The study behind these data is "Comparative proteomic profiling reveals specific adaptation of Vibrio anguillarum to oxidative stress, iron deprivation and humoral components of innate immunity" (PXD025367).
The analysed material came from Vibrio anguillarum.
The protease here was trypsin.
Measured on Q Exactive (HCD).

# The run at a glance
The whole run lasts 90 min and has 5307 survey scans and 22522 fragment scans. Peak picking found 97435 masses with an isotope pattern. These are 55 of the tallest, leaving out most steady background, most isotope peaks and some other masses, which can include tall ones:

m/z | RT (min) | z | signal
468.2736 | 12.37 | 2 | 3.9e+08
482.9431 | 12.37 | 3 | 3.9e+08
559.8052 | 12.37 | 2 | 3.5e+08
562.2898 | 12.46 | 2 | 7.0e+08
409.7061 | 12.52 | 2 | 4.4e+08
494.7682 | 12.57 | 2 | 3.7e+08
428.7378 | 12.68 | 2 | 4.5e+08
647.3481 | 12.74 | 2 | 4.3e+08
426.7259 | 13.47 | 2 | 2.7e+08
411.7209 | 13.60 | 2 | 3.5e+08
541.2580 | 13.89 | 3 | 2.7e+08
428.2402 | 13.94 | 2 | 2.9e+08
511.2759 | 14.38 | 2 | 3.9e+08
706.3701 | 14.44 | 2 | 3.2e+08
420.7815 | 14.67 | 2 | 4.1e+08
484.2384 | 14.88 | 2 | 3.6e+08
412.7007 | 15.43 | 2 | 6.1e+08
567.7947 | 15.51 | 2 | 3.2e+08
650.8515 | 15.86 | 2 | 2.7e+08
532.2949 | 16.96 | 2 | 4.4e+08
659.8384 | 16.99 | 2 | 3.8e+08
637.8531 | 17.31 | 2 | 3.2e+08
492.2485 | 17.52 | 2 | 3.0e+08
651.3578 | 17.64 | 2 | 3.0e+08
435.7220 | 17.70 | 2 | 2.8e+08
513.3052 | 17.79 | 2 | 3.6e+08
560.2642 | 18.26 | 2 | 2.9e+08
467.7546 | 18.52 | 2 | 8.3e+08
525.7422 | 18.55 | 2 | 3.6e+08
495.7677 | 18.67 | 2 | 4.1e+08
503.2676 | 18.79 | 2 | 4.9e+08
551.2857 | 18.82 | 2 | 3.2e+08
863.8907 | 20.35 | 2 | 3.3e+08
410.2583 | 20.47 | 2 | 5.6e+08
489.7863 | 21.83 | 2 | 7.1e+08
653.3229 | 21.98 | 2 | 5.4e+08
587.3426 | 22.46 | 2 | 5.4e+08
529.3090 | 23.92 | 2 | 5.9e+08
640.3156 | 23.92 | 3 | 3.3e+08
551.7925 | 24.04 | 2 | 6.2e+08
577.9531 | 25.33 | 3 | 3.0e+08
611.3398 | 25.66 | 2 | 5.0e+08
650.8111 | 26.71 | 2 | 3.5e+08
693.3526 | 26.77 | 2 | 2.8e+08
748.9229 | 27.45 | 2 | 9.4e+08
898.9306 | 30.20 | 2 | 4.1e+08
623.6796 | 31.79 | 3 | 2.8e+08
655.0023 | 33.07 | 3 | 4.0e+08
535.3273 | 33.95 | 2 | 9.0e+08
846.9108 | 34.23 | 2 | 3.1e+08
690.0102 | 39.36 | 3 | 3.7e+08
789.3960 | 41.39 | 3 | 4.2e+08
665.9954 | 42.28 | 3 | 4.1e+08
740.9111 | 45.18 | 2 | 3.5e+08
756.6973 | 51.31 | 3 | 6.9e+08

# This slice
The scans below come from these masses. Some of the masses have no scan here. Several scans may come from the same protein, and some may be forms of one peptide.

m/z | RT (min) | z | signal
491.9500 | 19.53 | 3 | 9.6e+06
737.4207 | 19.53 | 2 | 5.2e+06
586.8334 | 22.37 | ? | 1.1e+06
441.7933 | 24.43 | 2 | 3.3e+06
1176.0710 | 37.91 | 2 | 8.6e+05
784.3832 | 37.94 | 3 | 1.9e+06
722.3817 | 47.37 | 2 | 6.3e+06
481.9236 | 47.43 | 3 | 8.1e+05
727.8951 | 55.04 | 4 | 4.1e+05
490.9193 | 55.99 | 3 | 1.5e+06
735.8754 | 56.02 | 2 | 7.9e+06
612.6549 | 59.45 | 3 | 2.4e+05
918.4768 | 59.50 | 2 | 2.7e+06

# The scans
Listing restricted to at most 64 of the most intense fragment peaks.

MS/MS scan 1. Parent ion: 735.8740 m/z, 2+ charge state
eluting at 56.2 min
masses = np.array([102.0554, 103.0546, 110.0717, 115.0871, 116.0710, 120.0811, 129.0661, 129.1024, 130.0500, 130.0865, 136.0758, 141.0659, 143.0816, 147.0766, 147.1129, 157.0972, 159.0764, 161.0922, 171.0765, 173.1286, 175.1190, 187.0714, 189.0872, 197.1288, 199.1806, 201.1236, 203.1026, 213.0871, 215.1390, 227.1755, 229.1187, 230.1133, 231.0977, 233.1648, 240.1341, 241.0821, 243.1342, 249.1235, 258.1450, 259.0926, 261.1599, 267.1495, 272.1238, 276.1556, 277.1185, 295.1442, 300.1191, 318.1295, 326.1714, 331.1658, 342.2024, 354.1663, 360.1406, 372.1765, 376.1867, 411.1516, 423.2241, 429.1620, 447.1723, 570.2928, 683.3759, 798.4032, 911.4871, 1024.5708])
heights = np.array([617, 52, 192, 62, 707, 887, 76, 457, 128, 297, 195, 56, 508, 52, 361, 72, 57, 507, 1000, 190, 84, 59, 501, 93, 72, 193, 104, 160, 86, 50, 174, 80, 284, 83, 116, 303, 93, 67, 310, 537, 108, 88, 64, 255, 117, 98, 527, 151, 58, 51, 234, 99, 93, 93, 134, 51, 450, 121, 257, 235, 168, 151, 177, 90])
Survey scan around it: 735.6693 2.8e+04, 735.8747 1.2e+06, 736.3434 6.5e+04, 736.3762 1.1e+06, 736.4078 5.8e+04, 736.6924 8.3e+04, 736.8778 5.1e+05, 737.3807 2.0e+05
Labelled peaks: {"171.0765": "b_2-H2O", "120.0811": "Imm-F", "102.0554": "Imm-E", "259.0926": "internal EE", "300.1191": "b_3-H2O", "161.0922": "a_2", "189.0872": "b_2", "129.1024": "y_1-H2O", "423.2241": "y_3", "147.1129": "y_1", "258.1450": "y_2-H2O", "241.0821": "internal EE-H2O", "130.0865": "y_1-NH3", "231.0977": "internal TE", "447.1723": "b_4", "276.1556": "y_2", "570.2928": "y_4", "342.2024": "internal ILD", "201.1236": "internal LD-CO", "911.4871": "y_7", "229.1187": "internal LD", "683.3759": "y_5", "213.0871": "internal TE-H2O", "318.1295": "b_3", "798.4032": "y_6", "376.1867": "internal DLF", "429.1620": "b_4-H2O", "277.1185": "internal FE", "261.1599": "internal LF", "203.1026": "internal TE-CO", "354.1663": "internal EEI-H2O", "295.1442": "internal FF", "360.1406": "internal TEE", "243.1342": "internal EI", "372.1765": "internal EEI", "1024.5708": "y_8", "267.1495": "internal FF-CO", "215.1390": "internal EI-CO", "233.1648": "internal LF-CO", "199.1806": "internal IL-CO", "249.1235": "internal FE-CO", "227.1755": "internal IL"}
Candidate: STEEILDLFFEK
Probability correct: 99%
Next best: -

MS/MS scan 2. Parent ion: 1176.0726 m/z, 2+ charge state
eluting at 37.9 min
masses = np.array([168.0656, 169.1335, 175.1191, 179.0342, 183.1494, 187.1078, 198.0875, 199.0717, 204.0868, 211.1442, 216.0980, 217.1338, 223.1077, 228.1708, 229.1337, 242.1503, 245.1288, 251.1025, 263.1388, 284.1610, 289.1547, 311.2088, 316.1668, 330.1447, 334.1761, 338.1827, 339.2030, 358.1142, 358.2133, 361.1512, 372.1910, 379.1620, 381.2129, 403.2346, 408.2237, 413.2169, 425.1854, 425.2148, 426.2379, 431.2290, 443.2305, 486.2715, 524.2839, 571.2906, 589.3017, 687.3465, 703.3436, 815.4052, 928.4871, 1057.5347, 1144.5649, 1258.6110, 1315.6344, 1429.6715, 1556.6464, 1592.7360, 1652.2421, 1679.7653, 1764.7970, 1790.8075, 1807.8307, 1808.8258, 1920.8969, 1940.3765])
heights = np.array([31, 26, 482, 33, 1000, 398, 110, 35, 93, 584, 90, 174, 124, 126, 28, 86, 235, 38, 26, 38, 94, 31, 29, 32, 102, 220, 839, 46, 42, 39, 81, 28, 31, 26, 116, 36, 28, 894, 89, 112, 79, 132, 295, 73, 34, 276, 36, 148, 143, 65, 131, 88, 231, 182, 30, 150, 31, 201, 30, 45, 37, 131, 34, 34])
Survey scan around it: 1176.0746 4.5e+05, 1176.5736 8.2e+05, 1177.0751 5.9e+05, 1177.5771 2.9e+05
Labelled peaks: {"183.1494": "internal PI-CO", "425.2148": "y_3", "339.2030": "internal PIQ", "211.1442": "internal PI", "175.1191": "y_1", "187.1078": "b_2", "524.2839": "y_4", "687.3465": "y_5", "245.1288": "internal FP", "1315.6344": "y_11", "338.1827": "y_2", "1679.7653": "y_14", "1429.6715": "y_12", "217.1338": "internal FP-CO", "1592.7360": "y_13", "815.4052": "y_6", "928.4871": "y_7", "486.2715": "internal FPIQ", "1144.5649": "y_9", "223.1077": "internal SY-CO", "431.2290": "b_4", "198.0875": "internal QS-H2O", "334.1761": "b_3", "216.0980": "internal QS", "426.2379": "internal PIQS", "1258.6110": "y_10", "242.1503": "internal IQ", "1057.5347": "y_8", "1790.8075": "y_15-NH3", "358.2133": "internal FPI", "361.1512": "internal QSY-H2O", "251.1025": "internal SY", "1807.8307": "y_15", "703.3436": "internal PIQSYN", "413.2169": "b_4-H2O", "589.3017": "internal PIQSY", "1920.8969": "y_16", "316.1668": "b_3-H2O", "379.1620": "internal QSY", "263.1388": "internal YV", "403.2346": "a_4"}
Candidate: SVFPIQSYNGNSELQYVSYR
Probability correct: 99%
Next best: -

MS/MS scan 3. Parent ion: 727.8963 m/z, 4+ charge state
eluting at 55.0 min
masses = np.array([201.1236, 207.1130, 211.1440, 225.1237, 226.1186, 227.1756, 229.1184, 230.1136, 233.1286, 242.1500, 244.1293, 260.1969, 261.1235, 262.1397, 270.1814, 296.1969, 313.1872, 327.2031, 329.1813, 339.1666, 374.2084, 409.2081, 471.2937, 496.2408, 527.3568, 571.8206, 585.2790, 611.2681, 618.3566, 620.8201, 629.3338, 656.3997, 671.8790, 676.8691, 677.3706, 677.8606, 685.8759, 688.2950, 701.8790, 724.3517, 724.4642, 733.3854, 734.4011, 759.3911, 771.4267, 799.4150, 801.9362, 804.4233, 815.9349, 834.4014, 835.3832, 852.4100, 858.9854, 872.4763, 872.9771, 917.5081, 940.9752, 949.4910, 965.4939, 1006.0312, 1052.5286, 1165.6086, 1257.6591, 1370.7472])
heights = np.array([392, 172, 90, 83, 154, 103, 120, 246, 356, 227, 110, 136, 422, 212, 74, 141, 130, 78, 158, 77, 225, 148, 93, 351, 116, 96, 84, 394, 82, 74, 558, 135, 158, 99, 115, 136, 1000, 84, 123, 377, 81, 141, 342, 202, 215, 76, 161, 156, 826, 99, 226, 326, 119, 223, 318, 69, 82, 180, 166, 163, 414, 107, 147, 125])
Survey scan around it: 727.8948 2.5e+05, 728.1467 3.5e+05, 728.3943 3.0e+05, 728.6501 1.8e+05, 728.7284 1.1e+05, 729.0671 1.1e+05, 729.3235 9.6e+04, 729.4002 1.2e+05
Labelled peaks: {"685.8759": "b_12++", "815.9349": "b_14++", "629.3338": "b_11++", "261.1235": "internal PY", "1052.5286": "y_9", "611.2681": "y_5", "201.1236": "internal LS", "724.3517": "y_6", "233.1286": "internal PY-CO", "496.2408": "y_4", "734.4011": "b_13++", "852.4100": "y_7", "872.9771": "b_15++ 13C", "242.1500": "internal IQ", "835.3832": "y_7-NH3", "374.2084": "internal IPY", "872.4763": "b_15++", "262.1397": "y_2", "965.4939": "y_8", "329.1813": "internal SIQ", "226.1186": "b_2-H2O", "409.2081": "y_3", "1257.6591": "b_11", "1370.7472": "b_12", "229.1184": "internal LD", "677.3706": "b_12-H2O++ 13C", "244.1293": "b_2", "1165.6086": "y_10", "227.1756": "internal LL", "676.8691": "b_12-H2O++", "834.4014": "y_7-H2O", "571.8206": "b_10++", "211.1440": "internal IP", "620.8201": "b_11-NH3++"}
Candidate: KDFGTRPQVLDIPYLLSIQLDSFDK
Probability correct: 99%
Next best: -

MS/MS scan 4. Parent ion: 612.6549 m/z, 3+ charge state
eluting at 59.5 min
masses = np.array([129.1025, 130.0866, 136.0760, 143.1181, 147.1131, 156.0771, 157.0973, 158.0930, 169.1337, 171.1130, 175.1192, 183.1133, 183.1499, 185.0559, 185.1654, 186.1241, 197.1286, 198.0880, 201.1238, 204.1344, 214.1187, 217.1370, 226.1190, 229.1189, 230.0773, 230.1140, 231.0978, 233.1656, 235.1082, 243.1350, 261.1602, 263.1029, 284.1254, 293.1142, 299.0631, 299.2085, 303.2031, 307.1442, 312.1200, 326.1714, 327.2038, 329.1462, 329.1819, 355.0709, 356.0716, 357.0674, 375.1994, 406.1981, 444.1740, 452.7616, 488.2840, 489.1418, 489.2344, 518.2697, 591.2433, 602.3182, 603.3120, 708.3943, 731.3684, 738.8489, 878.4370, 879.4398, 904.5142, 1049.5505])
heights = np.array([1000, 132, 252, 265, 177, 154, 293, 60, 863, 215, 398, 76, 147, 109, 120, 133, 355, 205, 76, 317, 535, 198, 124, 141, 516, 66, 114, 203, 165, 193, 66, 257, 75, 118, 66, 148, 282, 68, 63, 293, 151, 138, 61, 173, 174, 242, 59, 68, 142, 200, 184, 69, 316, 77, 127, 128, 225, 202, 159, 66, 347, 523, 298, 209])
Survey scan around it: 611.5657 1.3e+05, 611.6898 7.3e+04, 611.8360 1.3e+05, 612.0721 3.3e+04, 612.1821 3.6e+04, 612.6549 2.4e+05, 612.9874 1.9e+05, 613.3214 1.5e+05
Labelled peaks: {"129.1025": "y_1-H2O", "230.0773": "b_2", "204.1344": "y_2", "489.2344": "internal PVEY", "904.5142": "y_8", "326.1714": "internal EVP", "303.2031": "y_3", "136.0760": "Imm-Y", "708.3943": "y_6", "452.7616": "y_8++", "147.1131": "y_1", "444.1740": "b_4", "329.1462": "b_3", "186.1241": "y_2-H2O", "130.0866": "y_1-NH3", "602.3182": "internal PVEYI", "591.2433": "b_5", "406.1981": "internal EYI", "312.1200": "b_3-NH3"}
Candidate: DNVDFIEVPVEYIVGK
Probability correct: 99%
Next best: -

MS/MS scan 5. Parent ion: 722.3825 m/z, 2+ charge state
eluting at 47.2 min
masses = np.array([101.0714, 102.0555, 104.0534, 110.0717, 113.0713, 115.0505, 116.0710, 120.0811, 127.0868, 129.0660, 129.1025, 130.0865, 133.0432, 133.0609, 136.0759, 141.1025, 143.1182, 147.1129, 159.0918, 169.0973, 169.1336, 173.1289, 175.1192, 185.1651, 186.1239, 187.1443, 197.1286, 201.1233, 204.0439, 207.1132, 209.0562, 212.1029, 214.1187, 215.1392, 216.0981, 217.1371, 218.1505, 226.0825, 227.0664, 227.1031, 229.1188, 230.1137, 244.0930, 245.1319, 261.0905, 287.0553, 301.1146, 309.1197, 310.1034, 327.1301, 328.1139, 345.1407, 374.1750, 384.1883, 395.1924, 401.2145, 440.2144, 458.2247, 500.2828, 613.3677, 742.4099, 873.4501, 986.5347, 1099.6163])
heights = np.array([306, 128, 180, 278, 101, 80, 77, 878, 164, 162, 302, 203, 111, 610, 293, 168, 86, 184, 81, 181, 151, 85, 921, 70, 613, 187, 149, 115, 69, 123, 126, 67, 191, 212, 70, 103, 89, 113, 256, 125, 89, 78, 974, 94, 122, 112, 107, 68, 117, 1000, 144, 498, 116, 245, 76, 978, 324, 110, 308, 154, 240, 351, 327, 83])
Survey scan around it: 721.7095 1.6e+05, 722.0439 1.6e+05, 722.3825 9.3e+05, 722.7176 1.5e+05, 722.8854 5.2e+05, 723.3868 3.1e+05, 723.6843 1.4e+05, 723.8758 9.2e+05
Labelled peaks: {"327.1301": "b_3-H2O", "401.2145": "y_3", "244.0930": "b_2", "175.1192": "y_1", "345.1407": "b_3", "873.4501": "y_7", "986.5347": "y_8", "440.2144": "b_4-H2O", "500.2828": "y_4", "101.0714": "Imm-Q", "227.0664": "b_2-NH3", "384.1883": "y_3-NH3", "742.4099": "y_6", "215.1392": "internal TL", "187.1443": "internal TL-CO", "104.0534": "Imm-M", "613.3677": "y_5", "169.1336": "internal VP-CO", "197.1286": "internal VP", "328.1139": "b_3-NH3", "102.0555": "Imm-E", "227.1031": "internal PE", "261.0905": "internal ME", "374.1750": "internal LME", "226.0825": "b_2-H2O", "458.2247": "b_4", "217.1371": "internal LM-CO", "245.1319": "internal LM", "1099.6163": "y_9", "230.1137": "internal QT", "216.0981": "a_2", "212.1029": "internal QT-H2O"}
Candidate: DQTLLMELVPER
Probability correct: 99%
Next best: -

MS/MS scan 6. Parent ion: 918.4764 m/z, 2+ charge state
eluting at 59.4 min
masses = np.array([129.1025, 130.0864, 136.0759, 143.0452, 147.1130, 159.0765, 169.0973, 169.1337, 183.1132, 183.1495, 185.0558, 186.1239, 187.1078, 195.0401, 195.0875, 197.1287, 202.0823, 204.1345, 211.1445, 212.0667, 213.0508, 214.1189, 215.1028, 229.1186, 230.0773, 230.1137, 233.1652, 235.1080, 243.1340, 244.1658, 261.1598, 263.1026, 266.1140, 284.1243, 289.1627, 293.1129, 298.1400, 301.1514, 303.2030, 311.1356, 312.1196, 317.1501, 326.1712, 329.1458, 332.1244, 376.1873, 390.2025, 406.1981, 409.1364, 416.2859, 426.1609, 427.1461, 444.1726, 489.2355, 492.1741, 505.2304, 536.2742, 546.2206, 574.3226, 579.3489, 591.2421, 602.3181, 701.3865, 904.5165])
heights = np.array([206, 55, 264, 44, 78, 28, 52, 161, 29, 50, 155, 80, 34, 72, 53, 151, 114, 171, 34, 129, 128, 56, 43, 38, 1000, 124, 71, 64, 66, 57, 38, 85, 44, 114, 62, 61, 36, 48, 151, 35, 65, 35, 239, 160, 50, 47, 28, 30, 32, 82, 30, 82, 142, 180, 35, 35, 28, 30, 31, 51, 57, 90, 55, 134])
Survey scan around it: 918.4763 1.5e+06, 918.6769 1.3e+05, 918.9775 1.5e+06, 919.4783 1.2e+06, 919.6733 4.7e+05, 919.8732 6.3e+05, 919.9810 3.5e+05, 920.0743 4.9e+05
The same neutral mass as scan 4, in a different charge state and at about the same time. Recurring here: that scan's b_2, b_3, b_4, b_5, y_1, y_2, y_3 and y_8.
Labelled peaks: {"230.0773": "b_2", "136.0759": "Imm-Y", "326.1712": "internal EVP", "129.1025": "y_1-H2O", "489.2355": "internal PVEY", "204.1345": "y_2", "169.1337": "internal VP-CO", "329.1458": "b_3", "197.1287": "internal VP", "303.2030": "y_3", "444.1726": "b_4", "904.5165": "y_8", "212.0667": "b_2-H2O", "213.0508": "b_2-NH3", "202.0823": "a_2", "602.3181": "internal PVEYI", "263.1026": "internal DF", "416.2859": "y_4", "427.1461": "b_4-NH3", "186.1239": "y_2-H2O", "147.1130": "y_1", "233.1652": "internal FI-CO", "243.1340": "internal IE", "312.1196": "b_3-NH3", "235.1080": "internal DF-CO", "293.1129": "internal EY", "591.2421": "b_5", "214.1189": "internal NV", "701.3865": "internal PVEYIV", "130.0864": "y_1-NH3", "579.3489": "y_5", "301.1514": "a_3", "376.1873": "internal DFI", "215.1028": "internal VD", "229.1186": "internal EV", "261.1598": "internal FI", "311.1356": "b_3-H2O", "505.2304": "internal DFIE", "187.1078": "y_2-NH3", "426.1609": "b_4-H2O", "406.1981": "internal EYI", "390.2025": "internal FIE"}
Candidate: DNVDFIEVPVEYIVGK
Probability correct: 99%
Next best: -

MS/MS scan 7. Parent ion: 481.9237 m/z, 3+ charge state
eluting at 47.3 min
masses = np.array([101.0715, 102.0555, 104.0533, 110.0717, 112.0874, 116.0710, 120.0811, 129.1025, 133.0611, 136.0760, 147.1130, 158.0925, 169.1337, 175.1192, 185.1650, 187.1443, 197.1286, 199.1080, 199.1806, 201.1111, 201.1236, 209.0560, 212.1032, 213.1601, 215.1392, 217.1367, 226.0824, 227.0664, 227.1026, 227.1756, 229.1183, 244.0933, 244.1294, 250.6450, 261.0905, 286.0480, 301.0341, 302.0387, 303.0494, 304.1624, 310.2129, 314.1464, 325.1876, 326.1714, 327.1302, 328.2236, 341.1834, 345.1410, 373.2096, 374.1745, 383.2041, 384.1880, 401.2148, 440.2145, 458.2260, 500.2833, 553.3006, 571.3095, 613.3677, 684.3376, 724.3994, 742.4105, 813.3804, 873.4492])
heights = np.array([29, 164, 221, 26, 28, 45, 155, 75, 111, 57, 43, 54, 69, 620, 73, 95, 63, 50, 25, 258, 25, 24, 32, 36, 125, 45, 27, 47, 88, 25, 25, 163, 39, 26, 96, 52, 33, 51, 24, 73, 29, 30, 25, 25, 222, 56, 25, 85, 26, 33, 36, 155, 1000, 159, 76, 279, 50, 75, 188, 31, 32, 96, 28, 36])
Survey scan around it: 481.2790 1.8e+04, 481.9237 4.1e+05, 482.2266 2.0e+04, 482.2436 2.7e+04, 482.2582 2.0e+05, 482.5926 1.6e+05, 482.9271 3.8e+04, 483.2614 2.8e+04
The same neutral mass as scan 5, in a different charge state and at about the same time. Recurring here: scan 5's b_3, b_4, y_1, y_3, y_4, y_5, y_6 and y_7.
Labelled peaks: {"401.2148": "y_3", "175.1192": "y_1", "500.2833": "y_4", "201.1111": "y_3++", "327.1302": "b_3-H2O", "104.0533": "Imm-M", "613.3677": "y_5", "102.0555": "Imm-E", "244.0933": "b_2", "440.2145": "b_4-H2O", "384.1880": "y_3-NH3", "215.1392": "internal TL", "261.0905": "internal ME", "742.4105": "y_6", "187.1443": "internal TL-CO", "227.1026": "internal PE", "345.1410": "b_3", "458.2260": "b_4", "571.3095": "b_5", "304.1624": "y_2", "185.1650": "internal LV-CO", "169.1337": "internal VP-CO", "197.1286": "internal VP", "328.2236": "internal TLL", "158.0925": "y_1-NH3", "199.1080": "internal PE-CO", "553.3006": "b_5-H2O", "227.0664": "b_2-NH3", "873.4492": "y_7", "213.1601": "internal LV", "383.2041": "y_3-H2O", "374.1745": "internal LME", "724.3994": "y_6-H2O", "684.3376": "b_6-H2O", "310.2129": "internal LVP", "101.0715": "Imm-Q", "813.3804": "b_7-H2O", "112.0874": "Imm-R-NH3", "226.0824": "b_2-H2O", "250.6450": "y_4++", "199.1806": "internal LL-CO", "227.1756": "internal LL", "326.1714": "internal VPE"}
Candidate: DQTLLMELVPER
Probability correct: 99%
Next best: -

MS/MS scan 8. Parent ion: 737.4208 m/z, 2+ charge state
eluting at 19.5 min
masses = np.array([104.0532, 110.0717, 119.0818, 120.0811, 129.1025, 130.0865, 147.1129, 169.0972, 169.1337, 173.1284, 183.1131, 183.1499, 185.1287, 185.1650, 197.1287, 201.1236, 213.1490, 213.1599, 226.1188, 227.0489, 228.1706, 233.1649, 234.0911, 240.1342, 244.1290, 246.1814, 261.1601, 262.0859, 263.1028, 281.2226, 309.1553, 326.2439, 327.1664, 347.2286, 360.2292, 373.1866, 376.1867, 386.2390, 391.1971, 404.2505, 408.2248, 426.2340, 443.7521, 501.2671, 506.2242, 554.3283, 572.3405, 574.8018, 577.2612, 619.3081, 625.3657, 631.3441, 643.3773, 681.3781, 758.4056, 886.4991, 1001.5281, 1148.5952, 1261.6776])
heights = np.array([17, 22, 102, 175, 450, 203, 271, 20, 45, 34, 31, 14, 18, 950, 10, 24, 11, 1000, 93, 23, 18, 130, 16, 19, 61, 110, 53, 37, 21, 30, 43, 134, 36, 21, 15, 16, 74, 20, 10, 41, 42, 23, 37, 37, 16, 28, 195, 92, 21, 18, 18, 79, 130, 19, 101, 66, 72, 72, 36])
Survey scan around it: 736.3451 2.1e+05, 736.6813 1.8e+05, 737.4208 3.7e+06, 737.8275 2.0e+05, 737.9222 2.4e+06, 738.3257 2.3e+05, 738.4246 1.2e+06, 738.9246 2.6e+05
Labelled peaks: {"213.1599": "b_2", "185.1650": "a_2", "129.1025": "y_1-H2O", "147.1129": "y_1", "130.0865": "y_1-NH3", "572.3405": "y_6", "120.0811": "Imm-F", "326.2439": "b_3", "643.3773": "y_7", "233.1649": "internal IF-CO", "246.1814": "y_2", "758.4056": "y_8", "226.1188": "internal PAG", "574.8018": "y_11++", "631.3441": "y_12++", "376.1867": "internal IFD", "1001.5281": "y_10", "1148.5952": "y_11", "886.4991": "y_9", "244.1290": "internal DK", "261.1601": "internal IF", "404.2505": "y_4", "443.7521": "y_9++", "501.2671": "y_10++", "327.1664": "internal PAGT", "1261.6776": "y_12", "173.1284": "internal TV-CO", "183.1131": "internal TV-H2O", "554.3283": "y_6-H2O", "201.1236": "internal TV", "426.2340": "internal PAGTV", "263.1028": "internal FD", "347.2286": "y_3", "169.0972": "internal AP", "386.2390": "y_4-H2O", "240.1342": "internal APA", "228.1706": "y_2-H2O", "625.3657": "y_7-H2O", "506.2242": "internal FDKD", "360.2292": "internal VIF", "391.1971": "internal FDK"}
Candidate: LVIFDKDAPAGTVK
Probability correct: 99%
Next best: -

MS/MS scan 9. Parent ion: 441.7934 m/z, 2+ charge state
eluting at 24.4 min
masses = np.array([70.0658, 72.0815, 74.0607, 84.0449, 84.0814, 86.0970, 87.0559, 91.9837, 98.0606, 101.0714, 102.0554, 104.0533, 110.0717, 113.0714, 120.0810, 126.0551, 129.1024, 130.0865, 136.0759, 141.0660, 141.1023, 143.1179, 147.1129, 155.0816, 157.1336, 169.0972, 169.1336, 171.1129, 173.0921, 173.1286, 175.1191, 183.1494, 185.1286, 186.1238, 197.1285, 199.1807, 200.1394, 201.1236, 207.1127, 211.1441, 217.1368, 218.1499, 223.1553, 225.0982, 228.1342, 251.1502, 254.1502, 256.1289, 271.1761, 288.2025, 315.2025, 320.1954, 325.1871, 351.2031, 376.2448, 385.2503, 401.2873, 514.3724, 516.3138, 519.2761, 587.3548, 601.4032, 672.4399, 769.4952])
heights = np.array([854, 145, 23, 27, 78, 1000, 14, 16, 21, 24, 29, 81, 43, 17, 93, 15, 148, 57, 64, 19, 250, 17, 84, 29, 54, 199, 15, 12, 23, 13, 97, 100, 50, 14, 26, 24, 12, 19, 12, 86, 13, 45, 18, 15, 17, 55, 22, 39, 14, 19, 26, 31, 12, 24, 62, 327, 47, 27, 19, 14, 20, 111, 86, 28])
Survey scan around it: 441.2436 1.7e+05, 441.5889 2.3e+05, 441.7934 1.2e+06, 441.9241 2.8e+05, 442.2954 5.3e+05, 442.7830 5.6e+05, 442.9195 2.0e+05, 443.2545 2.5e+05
Labelled peaks: {"86.0970": "Imm-L/I", "70.0658": "Imm-P", "385.2503": "y_7++", "141.1023": "internal PA-CO", "169.0972": "internal PA", "601.4032": "y_5", "183.1494": "a_2", "175.1191": "y_1", "672.4399": "y_6", "211.1441": "b_2", "376.2448": "y_7-H2O++", "401.2873": "y_3", "256.1289": "internal PAS", "769.4952": "y_7", "514.3724": "y_4", "351.2031": "b_4-H2O", "201.1236": "internal SI", "288.2025": "y_2", "271.1761": "y_2-NH3", "173.1286": "internal SI-CO"}
Candidate: LPASIILR
Probability correct: 99%
Next best: -

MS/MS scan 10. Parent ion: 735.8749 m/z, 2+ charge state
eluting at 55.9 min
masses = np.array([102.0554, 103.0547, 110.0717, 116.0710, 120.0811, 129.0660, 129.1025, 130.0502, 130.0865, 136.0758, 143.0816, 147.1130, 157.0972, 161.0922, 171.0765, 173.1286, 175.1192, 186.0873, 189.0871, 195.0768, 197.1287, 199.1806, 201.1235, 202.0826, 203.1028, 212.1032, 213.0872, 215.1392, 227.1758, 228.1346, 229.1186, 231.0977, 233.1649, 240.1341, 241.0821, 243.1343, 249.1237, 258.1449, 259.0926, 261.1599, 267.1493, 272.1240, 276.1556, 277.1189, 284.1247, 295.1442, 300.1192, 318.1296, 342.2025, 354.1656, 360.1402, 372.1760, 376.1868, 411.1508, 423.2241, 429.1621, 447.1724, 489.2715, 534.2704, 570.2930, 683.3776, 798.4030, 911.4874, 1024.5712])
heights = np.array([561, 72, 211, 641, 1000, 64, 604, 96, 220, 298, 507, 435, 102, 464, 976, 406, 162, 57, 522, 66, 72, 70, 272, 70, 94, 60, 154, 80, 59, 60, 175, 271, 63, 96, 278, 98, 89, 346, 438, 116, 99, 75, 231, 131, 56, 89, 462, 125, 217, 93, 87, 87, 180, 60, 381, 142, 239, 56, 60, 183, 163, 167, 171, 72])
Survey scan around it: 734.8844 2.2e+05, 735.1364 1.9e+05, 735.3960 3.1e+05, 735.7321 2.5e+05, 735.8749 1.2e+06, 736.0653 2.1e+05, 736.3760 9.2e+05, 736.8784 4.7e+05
The same precursor as scan 1 and at about the same time. Recurring here: that scan's y_1, y_2, y_3, y_4, y_5, y_6, y_7 and y_8.
Labelled peaks: {"120.0811": "Imm-F", "171.0765": "b_2-H2O", "129.1025": "y_1-H2O", "102.0554": "Imm-E", "189.0871": "b_2", "161.0922": "a_2", "300.1192": "b_3-H2O", "259.0926": "internal EE", "147.1130": "y_1", "423.2241": "y_3", "258.1449": "y_2-H2O", "241.0821": "internal EE-H2O", "201.1235": "internal LD-CO", "231.0977": "internal TE", "447.1724": "b_4", "276.1556": "y_2", "130.0865": "y_1-NH3", "342.2025": "internal ILD", "570.2930": "y_4", "376.1868": "internal DLF", "229.1186": "internal LD", "911.4874": "y_7", "798.4030": "y_6", "683.3776": "y_5", "213.0872": "internal TE-H2O", "429.1621": "b_4-H2O", "277.1189": "internal FE", "318.1296": "b_3", "261.1599": "internal LF", "267.1493": "internal FF-CO", "243.1343": "internal EI", "203.1028": "internal TE-CO", "354.1656": "internal EEI-H2O", "249.1237": "internal FE-CO", "295.1442": "internal FF", "360.1402": "internal TEE", "372.1760": "internal EEI", "215.1392": "internal EI-CO", "1024.5712": "y_8", "199.1806": "internal IL-CO", "233.1649": "internal LF-CO", "227.1758": "internal IL", "489.2715": "internal LDLF"}
Candidate: STEEILDLFFEK
Probability correct: 99%
Next best: -

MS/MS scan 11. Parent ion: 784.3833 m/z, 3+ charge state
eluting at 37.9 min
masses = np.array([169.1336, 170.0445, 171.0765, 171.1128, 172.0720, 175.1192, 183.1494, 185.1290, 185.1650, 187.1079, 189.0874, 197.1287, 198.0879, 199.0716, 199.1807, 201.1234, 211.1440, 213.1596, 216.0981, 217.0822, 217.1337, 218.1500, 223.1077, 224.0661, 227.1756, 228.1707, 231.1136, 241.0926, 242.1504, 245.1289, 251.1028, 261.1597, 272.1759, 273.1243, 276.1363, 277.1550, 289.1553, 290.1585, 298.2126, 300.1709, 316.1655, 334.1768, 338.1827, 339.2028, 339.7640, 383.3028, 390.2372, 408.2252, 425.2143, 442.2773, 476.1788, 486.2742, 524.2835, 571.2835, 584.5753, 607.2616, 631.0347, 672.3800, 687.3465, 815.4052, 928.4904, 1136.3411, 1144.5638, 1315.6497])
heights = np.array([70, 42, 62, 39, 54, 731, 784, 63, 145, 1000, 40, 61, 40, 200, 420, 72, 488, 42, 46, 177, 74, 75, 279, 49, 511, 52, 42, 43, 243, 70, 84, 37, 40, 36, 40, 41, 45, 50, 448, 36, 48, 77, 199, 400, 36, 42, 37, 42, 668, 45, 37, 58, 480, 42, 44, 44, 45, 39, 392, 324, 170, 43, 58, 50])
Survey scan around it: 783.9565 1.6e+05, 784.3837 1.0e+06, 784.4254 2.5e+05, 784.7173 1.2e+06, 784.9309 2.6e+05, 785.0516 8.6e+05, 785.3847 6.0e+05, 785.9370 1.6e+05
The same neutral mass as scan 2, in a different charge state and at about the same time. Shared peaks include scan 2's y_1, y_2, y_3, y_4, y_5, y_6, y_7 and y_9.
Labelled peaks: {"187.1079": "b_2", "183.1494": "internal PI-CO", "175.1192": "y_1", "425.2143": "y_3", "211.1440": "internal PI", "524.2835": "y_4", "339.2028": "internal PIQ", "687.3465": "y_5", "815.4052": "y_6", "223.1077": "internal SY-CO", "242.1504": "internal IQ", "199.0716": "internal SE-H2O", "338.1827": "y_2", "217.0822": "internal SE", "928.4904": "y_7", "251.1028": "internal SY", "334.1768": "b_3", "217.1337": "internal FP-CO", "245.1289": "internal FP", "486.2742": "internal FPIQ", "1144.5638": "y_9", "172.0720": "internal NG", "316.1655": "b_3-H2O", "216.0981": "internal QS", "198.0879": "internal QS-H2O", "189.0874": "internal SE-CO"}
Candidate: SVFPIQSYNGNSELQYVSYR
Probability correct: 99%
Next best: -

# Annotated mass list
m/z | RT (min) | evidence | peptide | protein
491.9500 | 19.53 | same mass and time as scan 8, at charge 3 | LVIFDKDAPAGTVK | rpoB
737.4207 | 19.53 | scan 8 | LVIFDKDAPAGTVK | rpoB
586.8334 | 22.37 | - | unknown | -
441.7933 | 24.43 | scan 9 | LPASIILR | rpoB
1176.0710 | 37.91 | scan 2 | SVFPIQSYNGNSELQYVSYR | rpoB
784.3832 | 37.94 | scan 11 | SVFPIQSYNGNSELQYVSYR | rpoB
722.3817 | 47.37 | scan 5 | DQTLLMELVPER | rpoB
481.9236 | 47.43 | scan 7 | DQTLLMELVPER | rpoB
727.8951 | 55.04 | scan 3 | KDFGTRPQVLDIPYLLSIQLDSFDK | rpoB
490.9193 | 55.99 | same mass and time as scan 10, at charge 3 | STEEILDLFFEK | rpoB
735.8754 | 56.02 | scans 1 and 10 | STEEILDLFFEK | rpoB
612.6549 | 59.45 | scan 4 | DNVDFIEVPVEYIVGK | rpoB
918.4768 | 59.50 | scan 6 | DNVDFIEVPVEYIVGK | rpoB

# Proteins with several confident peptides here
- Scans 1, 2, 3, 4, 5, 6, 7, 8, 9, 10 and 11: 7 peptides of DNA-directed RNA polymerase subunit beta (rpoB, A0A1Q1L9C9). These scans cover residues 13-37, 55-74, 102-115, 204-211, 216-227, 234-245 and 280-295 of its 1342 residues.